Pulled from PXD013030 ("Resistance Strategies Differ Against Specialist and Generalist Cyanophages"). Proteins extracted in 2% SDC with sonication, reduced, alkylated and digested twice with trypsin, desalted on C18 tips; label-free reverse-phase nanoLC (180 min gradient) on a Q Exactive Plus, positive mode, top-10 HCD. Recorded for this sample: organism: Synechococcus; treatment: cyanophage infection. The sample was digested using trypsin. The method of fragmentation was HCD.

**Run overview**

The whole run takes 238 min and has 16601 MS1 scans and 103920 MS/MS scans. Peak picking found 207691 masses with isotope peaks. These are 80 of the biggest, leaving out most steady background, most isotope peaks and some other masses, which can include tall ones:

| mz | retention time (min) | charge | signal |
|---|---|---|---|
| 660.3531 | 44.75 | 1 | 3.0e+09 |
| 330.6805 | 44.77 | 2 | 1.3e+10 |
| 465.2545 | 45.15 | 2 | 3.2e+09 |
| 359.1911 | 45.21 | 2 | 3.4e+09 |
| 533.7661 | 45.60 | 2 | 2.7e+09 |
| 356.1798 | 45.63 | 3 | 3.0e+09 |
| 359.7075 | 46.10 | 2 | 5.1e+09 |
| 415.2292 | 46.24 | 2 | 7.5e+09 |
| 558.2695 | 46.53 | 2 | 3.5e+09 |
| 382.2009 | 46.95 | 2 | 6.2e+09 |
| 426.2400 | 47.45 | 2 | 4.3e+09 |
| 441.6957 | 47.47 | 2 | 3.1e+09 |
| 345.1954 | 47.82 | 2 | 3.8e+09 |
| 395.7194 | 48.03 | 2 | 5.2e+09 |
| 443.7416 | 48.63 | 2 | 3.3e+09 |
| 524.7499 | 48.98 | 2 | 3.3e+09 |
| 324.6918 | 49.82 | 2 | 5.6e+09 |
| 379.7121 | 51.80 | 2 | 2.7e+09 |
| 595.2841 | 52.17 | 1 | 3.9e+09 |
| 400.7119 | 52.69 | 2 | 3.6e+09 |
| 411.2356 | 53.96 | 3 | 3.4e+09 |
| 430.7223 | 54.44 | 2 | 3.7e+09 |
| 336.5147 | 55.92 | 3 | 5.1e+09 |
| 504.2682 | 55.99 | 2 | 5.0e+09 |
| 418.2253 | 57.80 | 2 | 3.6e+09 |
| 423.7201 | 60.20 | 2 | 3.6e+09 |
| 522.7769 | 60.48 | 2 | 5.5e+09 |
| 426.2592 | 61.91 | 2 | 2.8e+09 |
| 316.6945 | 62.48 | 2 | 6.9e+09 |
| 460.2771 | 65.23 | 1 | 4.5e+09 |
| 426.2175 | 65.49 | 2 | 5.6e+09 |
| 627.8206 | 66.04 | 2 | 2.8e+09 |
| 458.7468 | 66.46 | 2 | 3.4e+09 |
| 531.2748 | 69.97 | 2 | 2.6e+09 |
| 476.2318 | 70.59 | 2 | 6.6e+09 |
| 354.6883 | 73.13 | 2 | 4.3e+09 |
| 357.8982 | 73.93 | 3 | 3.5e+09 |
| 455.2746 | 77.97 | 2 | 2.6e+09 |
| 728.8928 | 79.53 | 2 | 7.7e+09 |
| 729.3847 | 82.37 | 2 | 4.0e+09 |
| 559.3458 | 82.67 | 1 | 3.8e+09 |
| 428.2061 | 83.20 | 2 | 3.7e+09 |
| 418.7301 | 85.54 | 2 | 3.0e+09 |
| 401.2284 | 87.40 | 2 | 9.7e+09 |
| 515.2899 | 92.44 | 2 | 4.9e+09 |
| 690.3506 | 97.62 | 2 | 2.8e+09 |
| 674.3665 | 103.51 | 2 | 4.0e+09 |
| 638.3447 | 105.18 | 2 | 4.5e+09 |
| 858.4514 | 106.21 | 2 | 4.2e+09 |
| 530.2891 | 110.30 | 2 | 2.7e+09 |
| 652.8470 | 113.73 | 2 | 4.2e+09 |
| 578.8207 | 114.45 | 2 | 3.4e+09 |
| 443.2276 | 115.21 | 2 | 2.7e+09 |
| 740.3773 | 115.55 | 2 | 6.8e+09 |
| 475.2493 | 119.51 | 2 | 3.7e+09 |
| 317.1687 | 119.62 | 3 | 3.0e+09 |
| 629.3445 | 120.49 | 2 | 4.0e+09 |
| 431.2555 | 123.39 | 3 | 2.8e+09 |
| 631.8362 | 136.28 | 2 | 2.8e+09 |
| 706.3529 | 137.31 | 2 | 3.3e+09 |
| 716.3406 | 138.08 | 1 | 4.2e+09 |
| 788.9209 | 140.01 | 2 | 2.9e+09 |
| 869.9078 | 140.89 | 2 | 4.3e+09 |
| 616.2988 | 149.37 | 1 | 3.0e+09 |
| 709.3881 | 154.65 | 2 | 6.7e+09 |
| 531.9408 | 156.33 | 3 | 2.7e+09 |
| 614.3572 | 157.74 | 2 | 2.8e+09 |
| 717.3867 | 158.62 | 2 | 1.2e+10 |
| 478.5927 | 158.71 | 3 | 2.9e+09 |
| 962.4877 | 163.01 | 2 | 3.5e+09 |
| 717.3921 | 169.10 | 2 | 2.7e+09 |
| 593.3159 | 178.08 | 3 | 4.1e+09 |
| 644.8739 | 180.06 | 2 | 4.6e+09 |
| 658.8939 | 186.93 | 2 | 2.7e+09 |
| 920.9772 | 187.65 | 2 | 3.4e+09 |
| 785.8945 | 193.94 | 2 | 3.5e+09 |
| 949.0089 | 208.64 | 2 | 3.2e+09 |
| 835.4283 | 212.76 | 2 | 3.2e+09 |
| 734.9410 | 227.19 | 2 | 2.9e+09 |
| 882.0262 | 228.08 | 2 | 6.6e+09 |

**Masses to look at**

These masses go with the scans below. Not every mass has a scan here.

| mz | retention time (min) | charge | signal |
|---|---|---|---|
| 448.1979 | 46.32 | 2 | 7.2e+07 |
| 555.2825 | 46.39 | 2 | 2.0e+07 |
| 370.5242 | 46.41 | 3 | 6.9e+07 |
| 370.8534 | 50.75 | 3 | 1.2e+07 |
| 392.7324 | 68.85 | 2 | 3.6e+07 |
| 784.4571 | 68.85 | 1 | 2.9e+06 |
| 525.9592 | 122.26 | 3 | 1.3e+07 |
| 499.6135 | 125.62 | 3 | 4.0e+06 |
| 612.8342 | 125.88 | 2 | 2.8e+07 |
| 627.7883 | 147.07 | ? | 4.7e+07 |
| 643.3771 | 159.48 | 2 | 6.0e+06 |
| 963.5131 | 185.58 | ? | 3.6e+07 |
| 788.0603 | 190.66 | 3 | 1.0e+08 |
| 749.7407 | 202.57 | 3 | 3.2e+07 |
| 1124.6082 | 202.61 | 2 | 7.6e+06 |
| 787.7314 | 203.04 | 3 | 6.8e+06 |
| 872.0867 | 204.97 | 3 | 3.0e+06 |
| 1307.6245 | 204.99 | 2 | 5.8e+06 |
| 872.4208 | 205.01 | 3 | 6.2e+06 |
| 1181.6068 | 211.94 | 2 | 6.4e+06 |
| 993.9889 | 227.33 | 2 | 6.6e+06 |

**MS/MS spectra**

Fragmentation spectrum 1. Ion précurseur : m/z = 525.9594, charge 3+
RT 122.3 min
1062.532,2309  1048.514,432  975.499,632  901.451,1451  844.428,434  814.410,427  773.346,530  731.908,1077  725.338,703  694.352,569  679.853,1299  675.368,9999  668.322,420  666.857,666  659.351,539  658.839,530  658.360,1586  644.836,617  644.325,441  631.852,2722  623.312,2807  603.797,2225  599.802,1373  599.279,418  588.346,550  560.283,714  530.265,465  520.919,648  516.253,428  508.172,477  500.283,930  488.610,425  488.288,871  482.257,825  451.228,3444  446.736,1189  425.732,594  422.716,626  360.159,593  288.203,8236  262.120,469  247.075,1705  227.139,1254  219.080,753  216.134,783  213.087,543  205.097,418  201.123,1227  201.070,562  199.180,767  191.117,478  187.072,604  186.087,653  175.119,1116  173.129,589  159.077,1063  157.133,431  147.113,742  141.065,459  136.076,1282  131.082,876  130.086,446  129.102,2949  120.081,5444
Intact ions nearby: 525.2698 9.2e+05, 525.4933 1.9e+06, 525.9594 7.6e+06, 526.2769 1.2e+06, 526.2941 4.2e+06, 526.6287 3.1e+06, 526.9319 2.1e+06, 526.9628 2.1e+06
Fragment ions:
y1: 175.119
y2: 288.203
y4: 500.283
y11 2+: 631.852
y12 2+: 675.368
y13 2+: 731.908
b2: 227.139
b8 2+: 446.736
b9 2+: 482.257
b12 2+: 644.836
y12-NH3 2+: 666.857
Peptide matches:
  (ac)-AISSTRPHALPDLR (confidence 99%)

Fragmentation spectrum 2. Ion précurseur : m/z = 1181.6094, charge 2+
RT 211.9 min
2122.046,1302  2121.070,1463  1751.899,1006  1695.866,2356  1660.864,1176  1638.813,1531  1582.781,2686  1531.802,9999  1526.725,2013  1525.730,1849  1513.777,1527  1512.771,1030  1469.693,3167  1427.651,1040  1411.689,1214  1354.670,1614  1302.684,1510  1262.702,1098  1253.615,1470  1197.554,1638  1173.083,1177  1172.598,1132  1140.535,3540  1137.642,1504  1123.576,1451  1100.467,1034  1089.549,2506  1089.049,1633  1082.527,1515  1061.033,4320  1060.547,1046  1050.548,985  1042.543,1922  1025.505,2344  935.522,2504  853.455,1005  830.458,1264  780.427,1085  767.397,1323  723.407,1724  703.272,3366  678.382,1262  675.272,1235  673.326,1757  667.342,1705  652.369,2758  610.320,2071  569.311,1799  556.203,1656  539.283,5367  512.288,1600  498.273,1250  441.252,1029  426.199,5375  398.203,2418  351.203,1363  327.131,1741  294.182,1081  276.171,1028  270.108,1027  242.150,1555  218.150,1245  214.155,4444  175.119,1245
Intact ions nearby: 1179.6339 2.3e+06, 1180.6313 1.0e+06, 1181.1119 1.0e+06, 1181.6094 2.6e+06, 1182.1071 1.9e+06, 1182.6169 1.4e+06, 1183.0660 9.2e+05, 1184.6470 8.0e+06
Fragment ions:
y2: 218.150
y6: 678.382
y9: 935.522
y10: 1050.548
y12: 1262.702
y15: 1531.802
y16 2+: 830.458
y19 2+: 1042.543
b4: 556.203
b5: 703.272
b9: 1100.467
b12: 1427.651
y15-H2O: 1513.777
p-NH3 2+: 1173.083
PGD internal: 270.108
KPGD internal: 398.203
Peptide matches:
  YDYNFKPGDIVN(deam)GTVFALEAK (confidence 60%)
  other (confidence 40%)

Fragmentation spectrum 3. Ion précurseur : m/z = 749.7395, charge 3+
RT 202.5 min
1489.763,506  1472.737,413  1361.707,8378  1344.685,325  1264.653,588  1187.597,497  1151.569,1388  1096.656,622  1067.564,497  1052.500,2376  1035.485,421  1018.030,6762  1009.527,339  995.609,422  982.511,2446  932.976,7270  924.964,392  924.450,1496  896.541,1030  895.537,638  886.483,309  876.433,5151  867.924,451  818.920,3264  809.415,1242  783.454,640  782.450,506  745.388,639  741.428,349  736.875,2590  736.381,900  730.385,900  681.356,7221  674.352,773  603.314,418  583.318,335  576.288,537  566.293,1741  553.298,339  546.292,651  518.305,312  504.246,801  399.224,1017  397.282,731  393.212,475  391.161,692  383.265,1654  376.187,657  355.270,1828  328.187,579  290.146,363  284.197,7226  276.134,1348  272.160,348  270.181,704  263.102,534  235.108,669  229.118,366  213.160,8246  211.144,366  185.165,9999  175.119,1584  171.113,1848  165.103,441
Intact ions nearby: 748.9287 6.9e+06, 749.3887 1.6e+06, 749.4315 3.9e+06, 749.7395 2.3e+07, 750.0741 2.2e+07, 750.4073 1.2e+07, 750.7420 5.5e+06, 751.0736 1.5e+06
Fragment ions:
y1: 175.119
y2: 290.146
y4: 566.293
y6: 809.415
y7: 924.450
y8: 1052.500
y9: 1151.569
y9 2+: 576.288
y10: 1264.653
y11: 1361.707
y11 2+: 681.356
y12: 1489.763
y12 2+: 745.388
y13 2+: 818.920
y14 2+: 876.433
y15 2+: 932.976
y16 2+: 982.511
y17 2+: 1018.030
y18 2+: 1067.564
b2: 213.160
b3: 284.197
b4: 383.265
y11-NH3: 1344.685
y12-NH3: 1472.737
y12-H2O 2+: 736.381
y12-NH3 2+: 736.875
y14-NH3 2+: 867.924
a2: 185.165
a4: 355.270
VA internal: 171.113
PL internal: 211.144
LD internal: 229.118
DF-CO internal: 235.108
DF internal: 263.102
VAV internal: 270.181
FQ internal: 276.134
VLD internal: 328.187
LDF internal: 376.187
DFQ internal: 391.161
AVLD internal: 399.224
LDFQ internal: 504.246
PLVQD internal: 553.298
Peptide matches:
  LVAVLDFQPLVQDKDYLDR (confidence 99%)

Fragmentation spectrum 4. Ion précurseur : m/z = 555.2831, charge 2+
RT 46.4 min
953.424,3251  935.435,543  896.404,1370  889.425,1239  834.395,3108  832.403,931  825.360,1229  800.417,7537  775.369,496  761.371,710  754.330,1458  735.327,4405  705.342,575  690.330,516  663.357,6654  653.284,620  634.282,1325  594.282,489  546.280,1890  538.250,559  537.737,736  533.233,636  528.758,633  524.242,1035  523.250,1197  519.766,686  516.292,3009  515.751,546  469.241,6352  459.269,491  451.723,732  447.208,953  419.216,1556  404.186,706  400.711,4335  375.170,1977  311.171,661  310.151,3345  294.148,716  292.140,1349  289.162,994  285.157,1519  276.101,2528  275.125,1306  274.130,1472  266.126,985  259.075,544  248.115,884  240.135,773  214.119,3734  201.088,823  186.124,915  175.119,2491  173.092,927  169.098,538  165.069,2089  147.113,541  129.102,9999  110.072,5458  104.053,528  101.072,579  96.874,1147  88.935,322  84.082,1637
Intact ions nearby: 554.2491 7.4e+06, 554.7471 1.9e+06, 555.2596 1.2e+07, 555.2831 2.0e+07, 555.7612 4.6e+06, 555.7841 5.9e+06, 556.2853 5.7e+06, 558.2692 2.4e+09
Fragment ions:
y1: 175.119
y4: 459.269
y5: 516.292
y6: 663.357
y7: 800.417
y7 2+: 400.711
y8 2+: 469.241
y9 2+: 519.766
b2: 173.092
b3: 310.151
b4: 447.208
b5: 594.282
b9: 935.435
b3-H2O: 292.140
a4: 419.216
p-H2O 2+: 546.280
HH internal: 275.125
NAV internal: 285.157
immonium H: 110.072
Peptide matches:
  ATHHFGNAVR (confidence 99%)
Looks chimeric with: M(ox)QVTTEDGGR, charge 2, m/z 555.25; its peaks: b2 276.101, y3 289.162, b3 375.170, y4 404.186, y5 533.233, y6 634.282, y7 735.327, y8 834.395

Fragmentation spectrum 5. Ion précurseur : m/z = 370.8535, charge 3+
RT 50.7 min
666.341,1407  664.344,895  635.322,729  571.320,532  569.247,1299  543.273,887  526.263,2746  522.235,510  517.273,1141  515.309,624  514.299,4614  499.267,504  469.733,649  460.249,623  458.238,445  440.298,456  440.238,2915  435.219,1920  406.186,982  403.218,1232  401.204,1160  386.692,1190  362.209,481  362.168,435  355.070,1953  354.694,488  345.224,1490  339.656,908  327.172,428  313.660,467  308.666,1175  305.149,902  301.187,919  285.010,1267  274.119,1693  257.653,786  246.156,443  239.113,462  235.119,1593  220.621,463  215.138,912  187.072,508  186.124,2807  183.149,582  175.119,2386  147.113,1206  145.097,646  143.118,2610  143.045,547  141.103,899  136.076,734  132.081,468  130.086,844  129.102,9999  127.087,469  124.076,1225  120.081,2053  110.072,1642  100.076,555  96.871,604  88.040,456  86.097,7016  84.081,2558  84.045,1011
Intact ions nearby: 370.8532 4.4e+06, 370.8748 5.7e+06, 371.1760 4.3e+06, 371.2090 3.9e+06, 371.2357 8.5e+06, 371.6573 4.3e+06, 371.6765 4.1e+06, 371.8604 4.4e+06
Compared with scan 4, this peptide measures about 0.99 Da heavier. The peaks in common include that scan's y1. Moved by the same mass, divided by the ion's charge: scan 4's y4 to 460.249, y5 to 517.273, y6 to 664.344, y7 2+ to 401.204, y8 2+ to 469.733.
Fragment ions:
y1: 175.119
y3: 345.224
y4: 460.249
y5: 517.273
y6: 664.344
y7 2+: 401.204
y8 2+: 469.733
a2: 145.097
immonium H: 110.072
immonium F: 120.081
Peptide matches:
  ATHHFGN(deam)AVR (confidence 90%)

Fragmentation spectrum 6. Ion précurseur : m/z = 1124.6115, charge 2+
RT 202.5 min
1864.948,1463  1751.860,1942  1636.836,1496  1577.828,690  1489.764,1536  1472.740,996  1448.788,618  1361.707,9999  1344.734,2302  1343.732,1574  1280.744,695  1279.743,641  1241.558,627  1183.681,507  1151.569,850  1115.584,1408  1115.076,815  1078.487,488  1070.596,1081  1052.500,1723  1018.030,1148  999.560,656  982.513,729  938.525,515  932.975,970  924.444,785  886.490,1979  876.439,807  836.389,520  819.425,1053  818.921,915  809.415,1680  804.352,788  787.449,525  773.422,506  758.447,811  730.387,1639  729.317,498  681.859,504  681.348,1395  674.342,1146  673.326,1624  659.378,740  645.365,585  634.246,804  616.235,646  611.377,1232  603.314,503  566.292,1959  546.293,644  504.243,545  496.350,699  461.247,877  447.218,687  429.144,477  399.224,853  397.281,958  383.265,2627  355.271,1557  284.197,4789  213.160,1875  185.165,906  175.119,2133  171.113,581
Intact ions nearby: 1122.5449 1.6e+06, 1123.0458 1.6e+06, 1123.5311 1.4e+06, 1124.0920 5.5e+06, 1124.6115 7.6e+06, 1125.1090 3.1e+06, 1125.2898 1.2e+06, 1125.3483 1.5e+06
Fragment ions:
y1: 175.119
y4: 566.292
y6: 809.415
y7: 924.444
y8: 1052.500
y9: 1151.569
y11: 1361.707
y12: 1489.764
y13: 1636.836
y13 2+: 818.921
y14: 1751.860
y14 2+: 876.439
y15: 1864.948
y15 2+: 932.975
y16 2+: 982.513
y17 2+: 1018.030
b2: 213.160
b3: 284.197
b4: 383.265
b5: 496.350
b6: 611.377
b7: 758.447
y12-NH3: 1472.740
a2: 185.165
a4: 355.271
p-NH3 2+: 1115.584
VA internal: 171.113
AVLD internal: 399.224
LDFQ internal: 504.243
y13 2+ iso1: 819.425
Peptide matches:
  LVAVLDFQPLVQDKDYLDR via the M+1 peak (confidence 99%)

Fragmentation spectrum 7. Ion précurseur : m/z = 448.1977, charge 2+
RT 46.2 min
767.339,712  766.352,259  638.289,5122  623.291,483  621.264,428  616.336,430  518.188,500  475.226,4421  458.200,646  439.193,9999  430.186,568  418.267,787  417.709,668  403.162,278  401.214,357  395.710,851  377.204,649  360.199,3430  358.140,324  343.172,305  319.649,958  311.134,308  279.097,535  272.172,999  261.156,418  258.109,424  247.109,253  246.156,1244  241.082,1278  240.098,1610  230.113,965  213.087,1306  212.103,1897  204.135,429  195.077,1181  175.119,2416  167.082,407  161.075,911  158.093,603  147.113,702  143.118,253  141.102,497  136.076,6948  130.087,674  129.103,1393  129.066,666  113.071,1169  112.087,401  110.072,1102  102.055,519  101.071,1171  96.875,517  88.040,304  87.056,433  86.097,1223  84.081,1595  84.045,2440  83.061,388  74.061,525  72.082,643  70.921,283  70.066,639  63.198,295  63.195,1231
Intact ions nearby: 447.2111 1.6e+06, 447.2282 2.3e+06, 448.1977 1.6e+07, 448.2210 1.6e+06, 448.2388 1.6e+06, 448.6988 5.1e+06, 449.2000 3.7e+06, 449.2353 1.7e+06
Fragment ions:
y1: 175.119
y2: 246.156
y3: 360.199
y4: 475.226
y5: 638.289
y5 2+: 319.649
y6: 767.339
b2: 258.109
y1-NH3: 158.093
y3-NH3: 343.172
y4-NH3: 458.200
y5-NH3: 621.264
y5-NH3 2+: 311.134
b2-H2O: 240.098
b2-NH3: 241.082
b3-H2O: 403.162
b4-H2O: 518.188
a1: 101.071
a2: 230.113
p-H2O 2+: 439.193
YD internal: 279.097
immonium E-H2O: 84.045
immonium N: 87.056
immonium D: 88.040
immonium E: 102.055
immonium R-NH3: 112.087
immonium Y: 136.076
Peptide matches:
  QEYDNAR (confidence 99%)

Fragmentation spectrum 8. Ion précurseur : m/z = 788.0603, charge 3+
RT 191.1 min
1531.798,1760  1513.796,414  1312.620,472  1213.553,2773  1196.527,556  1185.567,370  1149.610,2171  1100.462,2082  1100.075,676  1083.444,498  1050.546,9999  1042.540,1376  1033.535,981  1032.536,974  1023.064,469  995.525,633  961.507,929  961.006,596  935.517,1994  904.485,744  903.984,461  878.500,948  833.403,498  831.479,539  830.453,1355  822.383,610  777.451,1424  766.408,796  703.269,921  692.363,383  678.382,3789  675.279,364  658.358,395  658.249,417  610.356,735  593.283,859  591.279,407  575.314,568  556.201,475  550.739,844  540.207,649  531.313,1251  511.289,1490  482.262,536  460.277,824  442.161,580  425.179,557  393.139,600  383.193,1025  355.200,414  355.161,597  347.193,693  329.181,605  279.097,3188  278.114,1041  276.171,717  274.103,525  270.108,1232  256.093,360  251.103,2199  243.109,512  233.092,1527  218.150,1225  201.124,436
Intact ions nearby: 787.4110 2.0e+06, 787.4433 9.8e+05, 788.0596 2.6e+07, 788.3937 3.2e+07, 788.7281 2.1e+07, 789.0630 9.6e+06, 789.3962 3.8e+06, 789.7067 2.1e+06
Fragment ions:
y2: 218.150
y3: 347.193
y4: 460.277
y5: 531.313
y6: 678.382
y7: 777.451
y8: 878.500
y9: 935.517
y10: 1050.546
y11: 1149.610
y11 2+: 575.314
y15: 1531.798
y15 2+: 766.408
y16 2+: 830.453
y17 2+: 903.984
y18 2+: 961.006
y19 2+: 1042.540
b2: 279.097
b3: 442.161
b4: 556.201
b5: 703.269
b9: 1100.462
b9 2+: 550.739
b10: 1213.553
b11: 1312.620
y2-NH3: 201.124
y3-H2O: 329.181
y10-H2O: 1032.536
y15-H2O: 1513.796
b9-NH3: 1083.444
b10-NH3: 1196.527
a2: 251.103
a5: 675.279
N(deam)GT-H2O internal: 256.093
PGD internal: 270.108
N(deam)GT internal: 274.103
FK internal: 276.171
YN internal: 278.114
PGDI internal: 383.193
DYN internal: 393.139
YNF internal: 425.179
PGDIV internal: 482.262
DYNF internal: 540.207
y17 2+ iso1: 904.485
y18 2+ iso1: 961.507
y10-H2O iso1: 1033.535
Peptide matches:
  YDYNFKPGDIVN(deam)GTVFALEAK (confidence 99%)

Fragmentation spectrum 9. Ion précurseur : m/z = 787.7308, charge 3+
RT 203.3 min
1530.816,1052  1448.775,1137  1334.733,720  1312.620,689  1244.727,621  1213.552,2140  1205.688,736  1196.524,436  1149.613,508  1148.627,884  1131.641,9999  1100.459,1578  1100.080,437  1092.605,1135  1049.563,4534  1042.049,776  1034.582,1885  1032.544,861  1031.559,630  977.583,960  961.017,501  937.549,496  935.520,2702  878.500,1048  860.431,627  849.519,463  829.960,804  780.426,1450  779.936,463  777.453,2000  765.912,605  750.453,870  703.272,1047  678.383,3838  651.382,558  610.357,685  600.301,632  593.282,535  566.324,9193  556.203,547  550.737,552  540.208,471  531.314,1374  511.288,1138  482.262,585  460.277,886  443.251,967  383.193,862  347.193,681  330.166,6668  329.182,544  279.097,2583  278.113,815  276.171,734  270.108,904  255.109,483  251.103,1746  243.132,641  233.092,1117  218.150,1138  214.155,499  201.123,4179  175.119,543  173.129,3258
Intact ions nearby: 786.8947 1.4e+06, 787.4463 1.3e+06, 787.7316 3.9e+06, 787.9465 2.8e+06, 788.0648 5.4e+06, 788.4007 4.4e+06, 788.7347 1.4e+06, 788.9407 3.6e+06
Against scan 8, this peptide measures about 0.99 Da lighter. Shared peaks include that scan's y2, y3, y4, y5, y6, y7, y8 and y9. Moved by the same mass, divided by the ion's charge: that scan's y10 to 1049.563, y11 to 1148.627, y15 to 1530.816, y15 2+ to 765.912, y16 2+ to 829.960.
Fragment ions:
y2: 218.150
y3: 347.193
y4: 460.277
y5: 531.314
y6: 678.383
y7: 777.453
y8: 878.500
y9: 935.520
y10: 1049.563
y11: 1148.627
y15: 1530.816
y15 2+: 765.912
y16 2+: 829.960
y19 2+: 1042.049
b2: 279.097
b4: 556.203
b5: 703.272
b9: 1100.459
b9 2+: 550.737
b10: 1213.552
b11: 1312.620
y2-NH3: 201.123
y3-H2O: 329.182
y3-NH3: 330.166
y4-NH3: 443.251
y10-H2O: 1031.559
y10-NH3: 1032.544
b10-NH3: 1196.524
a2: 251.103
LE internal: 243.132
PGD internal: 270.108
FK internal: 276.171
YN internal: 278.113
PGDI internal: 383.193
PGDIV internal: 482.262
DYNF internal: 540.208
Peptide matches:
  YDYNFKPGDIVNGTVFALEAK (confidence 99%)

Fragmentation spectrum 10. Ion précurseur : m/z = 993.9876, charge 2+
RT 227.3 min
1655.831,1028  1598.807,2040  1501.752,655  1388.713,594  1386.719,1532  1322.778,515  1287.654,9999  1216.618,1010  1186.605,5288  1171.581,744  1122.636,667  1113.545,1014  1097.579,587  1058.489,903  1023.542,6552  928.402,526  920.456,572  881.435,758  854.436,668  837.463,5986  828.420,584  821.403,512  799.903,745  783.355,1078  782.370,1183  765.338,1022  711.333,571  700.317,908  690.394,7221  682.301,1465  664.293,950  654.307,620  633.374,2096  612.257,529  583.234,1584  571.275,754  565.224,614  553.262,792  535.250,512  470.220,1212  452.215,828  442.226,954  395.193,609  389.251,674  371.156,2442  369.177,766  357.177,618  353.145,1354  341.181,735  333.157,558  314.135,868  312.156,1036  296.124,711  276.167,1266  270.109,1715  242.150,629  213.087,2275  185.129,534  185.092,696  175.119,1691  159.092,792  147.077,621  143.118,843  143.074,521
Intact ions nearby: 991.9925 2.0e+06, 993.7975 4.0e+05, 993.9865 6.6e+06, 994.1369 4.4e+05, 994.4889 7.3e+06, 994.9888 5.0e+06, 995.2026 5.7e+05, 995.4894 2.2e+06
Fragment ions:
y1: 175.119
y2: 276.167
y3: 389.251
y5: 633.374
y6: 690.394
y7: 837.463
y8: 1023.542
y9: 1186.605
y10: 1287.654
y11: 1386.719
y12: 1501.752
y13: 1598.807
y13 2+: 799.903
y14: 1655.831
y14 2+: 828.420
b7: 700.317
y16-H2O 2+: 920.456
b2-H2O: 213.087
b3-H2O: 314.135
b4-H2O: 371.156
b6-H2O: 583.234
b7-H2O: 682.301
b8-H2O: 783.355
GPD internal: 270.109
PDV internal: 312.156
TTGP internal: 357.177
GPDV internal: 369.177
immonium W: 159.092
Peptide matches:
  ETTGPDVTYWFGPFLTR (confidence 99%)

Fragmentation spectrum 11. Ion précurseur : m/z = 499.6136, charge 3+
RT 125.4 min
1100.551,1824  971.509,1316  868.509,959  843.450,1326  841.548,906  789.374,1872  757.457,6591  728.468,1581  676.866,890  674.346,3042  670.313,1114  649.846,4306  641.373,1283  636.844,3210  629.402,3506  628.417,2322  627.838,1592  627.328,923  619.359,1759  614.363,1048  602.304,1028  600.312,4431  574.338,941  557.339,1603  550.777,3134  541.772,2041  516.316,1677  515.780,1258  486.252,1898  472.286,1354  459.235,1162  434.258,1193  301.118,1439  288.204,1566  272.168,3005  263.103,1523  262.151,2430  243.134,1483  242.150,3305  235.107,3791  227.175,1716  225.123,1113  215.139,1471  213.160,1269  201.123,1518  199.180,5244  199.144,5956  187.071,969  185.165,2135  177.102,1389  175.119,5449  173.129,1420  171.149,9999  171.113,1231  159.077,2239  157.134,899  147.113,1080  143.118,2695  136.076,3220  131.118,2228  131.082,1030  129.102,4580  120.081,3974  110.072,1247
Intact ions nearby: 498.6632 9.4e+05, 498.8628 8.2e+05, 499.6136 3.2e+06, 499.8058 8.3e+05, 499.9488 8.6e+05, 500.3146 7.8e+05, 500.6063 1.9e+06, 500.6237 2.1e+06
Fragment ions:
y1: 175.119
y2: 288.204
y4: 472.286
y5: 619.359
y7: 843.450
y9: 971.509
y9 2+: 486.252
y10: 1100.551
y10 2+: 550.777
y11 2+: 600.312
y12 2+: 649.846
b2: 199.144
y10-H2O 2+: 541.772
a2: 171.149
immonium H: 110.072
immonium F: 120.081
Peptide matches:
  VVVVEGASHFSPIR (confidence 99%)
Looks chimeric with: SALVLGIAQK, charge 2, m/z 500.31; its peaks: y1 147.113, b2 159.077, y5 516.316, y6 629.402, y7 728.468, y8 841.548

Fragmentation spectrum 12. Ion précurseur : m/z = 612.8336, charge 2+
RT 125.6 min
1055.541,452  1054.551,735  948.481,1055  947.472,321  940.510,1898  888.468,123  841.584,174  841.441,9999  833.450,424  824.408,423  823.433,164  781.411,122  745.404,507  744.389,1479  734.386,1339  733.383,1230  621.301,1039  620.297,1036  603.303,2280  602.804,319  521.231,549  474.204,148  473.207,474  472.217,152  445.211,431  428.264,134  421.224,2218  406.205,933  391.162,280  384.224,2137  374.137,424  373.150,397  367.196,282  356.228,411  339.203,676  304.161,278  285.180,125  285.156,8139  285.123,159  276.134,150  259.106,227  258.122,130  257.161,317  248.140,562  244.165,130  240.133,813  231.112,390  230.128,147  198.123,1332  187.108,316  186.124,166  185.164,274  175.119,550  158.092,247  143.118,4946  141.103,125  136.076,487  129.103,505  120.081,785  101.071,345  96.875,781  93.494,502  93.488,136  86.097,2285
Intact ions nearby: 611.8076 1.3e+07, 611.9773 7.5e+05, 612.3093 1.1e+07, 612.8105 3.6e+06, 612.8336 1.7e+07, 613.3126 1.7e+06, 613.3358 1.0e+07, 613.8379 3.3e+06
Fragment ions:
y1: 175.119
y2: 304.161
y6: 744.389
y7: 841.441
y7 2+: 421.224
y8: 940.510
y9: 1054.551
b2: 285.156
b3: 384.224
y1-NH3: 158.092
y7-H2O: 823.433
y7-NH3: 824.408
b3-NH3: 367.196
a1: 143.118
a2: 257.161
a3: 356.228
immonium L/I: 86.097
Peptide matches:
  (cam)-INVPPLTEER (confidence 85%)
  other (confidence 15%)

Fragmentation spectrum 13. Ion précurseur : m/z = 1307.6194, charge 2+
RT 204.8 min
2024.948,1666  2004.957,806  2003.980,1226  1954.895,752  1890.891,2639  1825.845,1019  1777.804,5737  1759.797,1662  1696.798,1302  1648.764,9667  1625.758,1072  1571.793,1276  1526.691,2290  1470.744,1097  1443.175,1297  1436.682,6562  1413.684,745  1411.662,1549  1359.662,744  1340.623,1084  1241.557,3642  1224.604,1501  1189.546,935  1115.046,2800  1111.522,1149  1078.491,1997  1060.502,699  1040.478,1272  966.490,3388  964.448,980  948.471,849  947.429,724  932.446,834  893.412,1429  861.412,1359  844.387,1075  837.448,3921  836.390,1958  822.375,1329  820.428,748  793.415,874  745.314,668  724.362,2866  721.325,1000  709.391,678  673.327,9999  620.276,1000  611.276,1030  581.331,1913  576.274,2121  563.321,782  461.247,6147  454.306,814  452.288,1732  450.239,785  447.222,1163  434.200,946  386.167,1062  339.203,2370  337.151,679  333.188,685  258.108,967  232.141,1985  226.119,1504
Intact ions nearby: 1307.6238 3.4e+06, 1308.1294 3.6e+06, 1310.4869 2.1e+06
Fragment ions:
y2: 232.141
y4: 434.200
y5: 620.276
y6: 721.325
y7: 822.375
y8: 893.412
y9: 1040.478
y10: 1111.522
y11: 1224.604
y13: 1436.682
y15: 1648.764
y16: 1777.804
y17: 1890.891
y18: 2003.980
y20 2+: 1115.046
b3: 258.108
b4: 386.167
b6: 611.276
b7: 724.362
b8: 837.448
b9: 966.490
y16-H2O: 1759.797
b8-NH3: 820.428
b9-H2O: 948.471
QP internal: 226.119
PQL internal: 339.203
DLAF internal: 447.222
PQLI internal: 452.288
PQLIE internal: 581.331
Peptide matches:
  AGEQPQLIEPDPDLAFATTWSDGR (confidence 90%)

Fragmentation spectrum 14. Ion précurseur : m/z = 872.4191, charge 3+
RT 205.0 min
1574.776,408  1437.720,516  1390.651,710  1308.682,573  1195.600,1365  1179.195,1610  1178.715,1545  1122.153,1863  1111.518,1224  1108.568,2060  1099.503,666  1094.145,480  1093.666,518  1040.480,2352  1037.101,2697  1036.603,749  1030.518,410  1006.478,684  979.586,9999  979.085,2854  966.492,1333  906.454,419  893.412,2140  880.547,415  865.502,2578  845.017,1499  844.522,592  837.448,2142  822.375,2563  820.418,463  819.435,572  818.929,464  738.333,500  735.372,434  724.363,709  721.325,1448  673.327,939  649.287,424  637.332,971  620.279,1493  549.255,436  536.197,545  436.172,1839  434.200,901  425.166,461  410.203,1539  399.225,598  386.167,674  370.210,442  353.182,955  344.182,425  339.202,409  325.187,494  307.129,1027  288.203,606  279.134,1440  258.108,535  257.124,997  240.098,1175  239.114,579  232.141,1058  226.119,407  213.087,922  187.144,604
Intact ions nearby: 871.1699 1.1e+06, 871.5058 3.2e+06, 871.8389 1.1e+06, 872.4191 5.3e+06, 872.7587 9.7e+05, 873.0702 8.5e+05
Fragment ions:
y2: 232.141
y4: 434.200
y5: 620.279
y6: 721.325
y7: 822.375
y8: 893.412
y9: 1040.480
y10: 1111.518
b3: 258.108
b4: 386.167
b7: 724.363
b8: 837.448
b9: 966.492
b13: 1390.651
b15: 1574.776
b3-H2O: 240.098
b8-H2O: 819.435
b8-NH3: 820.418
PQL internal: 339.202
PDPD internal: 425.166
Peptide matches:
  AGEQPQLIEPDPDLAFATTWSDGR via the M+1 peak (confidence 99%)

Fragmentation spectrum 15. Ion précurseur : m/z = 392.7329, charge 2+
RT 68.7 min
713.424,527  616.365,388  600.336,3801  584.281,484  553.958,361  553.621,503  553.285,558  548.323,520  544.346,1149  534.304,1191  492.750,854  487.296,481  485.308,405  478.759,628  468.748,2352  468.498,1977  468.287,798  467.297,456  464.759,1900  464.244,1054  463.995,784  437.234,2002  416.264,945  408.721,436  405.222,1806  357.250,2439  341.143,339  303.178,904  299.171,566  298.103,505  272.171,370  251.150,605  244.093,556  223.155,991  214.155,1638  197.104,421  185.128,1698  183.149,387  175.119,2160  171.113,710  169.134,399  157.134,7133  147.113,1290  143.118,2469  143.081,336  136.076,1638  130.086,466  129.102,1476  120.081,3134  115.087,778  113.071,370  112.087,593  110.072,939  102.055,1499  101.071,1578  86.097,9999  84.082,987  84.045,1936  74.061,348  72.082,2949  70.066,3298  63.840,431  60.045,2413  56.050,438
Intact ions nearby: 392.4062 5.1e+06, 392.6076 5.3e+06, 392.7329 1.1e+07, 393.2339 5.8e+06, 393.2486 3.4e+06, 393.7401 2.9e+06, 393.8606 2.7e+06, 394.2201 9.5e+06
Fragment ions:
y1: 147.113
y3: 357.250
y4: 485.308
y5: 600.336
y6: 713.424
b2: 185.128
y1-H2O: 129.102
y1-NH3: 130.086
y4-H2O: 467.297
y4-NH3: 468.287
a2: 157.134
immonium P: 70.066
immonium Q-NH3: 84.045
immonium K-NH3: 84.082
immonium L/I: 86.097
immonium Q: 101.071
Peptide matches:
  ALDQPLK (confidence 99%)

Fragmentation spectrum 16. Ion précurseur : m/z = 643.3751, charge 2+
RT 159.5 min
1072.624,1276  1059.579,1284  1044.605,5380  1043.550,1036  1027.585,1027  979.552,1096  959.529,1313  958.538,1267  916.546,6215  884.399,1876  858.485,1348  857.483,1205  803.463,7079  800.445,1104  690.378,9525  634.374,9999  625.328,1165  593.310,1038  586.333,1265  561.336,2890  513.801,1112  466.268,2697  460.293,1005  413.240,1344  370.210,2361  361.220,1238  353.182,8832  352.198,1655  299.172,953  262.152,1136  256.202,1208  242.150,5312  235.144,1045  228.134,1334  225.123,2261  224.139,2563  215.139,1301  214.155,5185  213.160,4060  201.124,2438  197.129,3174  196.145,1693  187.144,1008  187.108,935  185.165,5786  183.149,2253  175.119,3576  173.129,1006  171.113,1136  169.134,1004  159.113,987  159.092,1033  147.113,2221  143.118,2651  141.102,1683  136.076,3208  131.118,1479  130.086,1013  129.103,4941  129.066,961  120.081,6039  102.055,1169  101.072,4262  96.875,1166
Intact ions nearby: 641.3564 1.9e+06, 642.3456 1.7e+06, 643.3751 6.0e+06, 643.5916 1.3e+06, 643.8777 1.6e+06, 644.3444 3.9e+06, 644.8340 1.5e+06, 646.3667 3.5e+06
Fragment ions:
y1: 175.119
y2: 262.152
y3: 361.220
y4: 460.293
y5: 561.336
y6: 690.378
y7: 803.463
y8: 916.546
y9: 1044.605
b2: 242.150
b3: 370.210
y9-NH3: 1027.585
y9-H2O 2+: 513.801
b2-H2O: 224.139
b2-NH3: 225.123
b3-H2O: 352.198
b3-NH3: 353.182
b4-NH3: 466.268
a1: 101.072
a2: 214.155
p-H2O 2+: 634.374
VS-CO internal: 159.113
TV-CO internal: 173.129
VS internal: 187.108
TV internal: 201.124
immonium E: 102.055
Peptide matches:
  QLQLIETVVSR (confidence 90%)

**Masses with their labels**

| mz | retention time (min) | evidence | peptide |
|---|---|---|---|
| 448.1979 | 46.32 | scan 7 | QEYDNAR |
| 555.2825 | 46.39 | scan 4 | ATHHFGNAVR |
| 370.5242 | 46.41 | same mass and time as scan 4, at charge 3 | ATHHFGNAVR |
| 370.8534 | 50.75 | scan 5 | ATHHFGN(deam)AVR |
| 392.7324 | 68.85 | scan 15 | ALDQPLK |
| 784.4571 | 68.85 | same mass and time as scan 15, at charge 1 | ALDQPLK |
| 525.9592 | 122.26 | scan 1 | (ac)-AISSTRPHALPDLR |
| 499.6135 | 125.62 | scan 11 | VVVVEGASHFSPIR |
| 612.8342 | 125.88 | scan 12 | (cam)-INVPPLTEER |
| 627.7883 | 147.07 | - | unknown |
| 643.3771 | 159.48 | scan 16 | QLQLIETVVSR |
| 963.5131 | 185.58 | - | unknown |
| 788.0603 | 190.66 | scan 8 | YDYNFKPGDIVN(deam)GTVFALEAK |
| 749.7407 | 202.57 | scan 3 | LVAVLDFQPLVQDKDYLDR |
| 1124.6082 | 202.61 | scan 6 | LVAVLDFQPLVQDKDYLDR via the M+1 peak |
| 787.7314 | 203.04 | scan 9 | YDYNFKPGDIVNGTVFALEAK |
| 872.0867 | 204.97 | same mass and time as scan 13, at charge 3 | AGEQPQLIEPDPDLAFATTWSDGR |
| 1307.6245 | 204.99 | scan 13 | AGEQPQLIEPDPDLAFATTWSDGR |
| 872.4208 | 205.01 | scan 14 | AGEQPQLIEPDPDLAFATTWSDGR via the M+1 peak |
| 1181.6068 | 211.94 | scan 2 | YDYNFKPGDIVN(deam)GTVFALEAK (uncertain) |
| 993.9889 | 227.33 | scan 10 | ETTGPDVTYWFGPFLTR |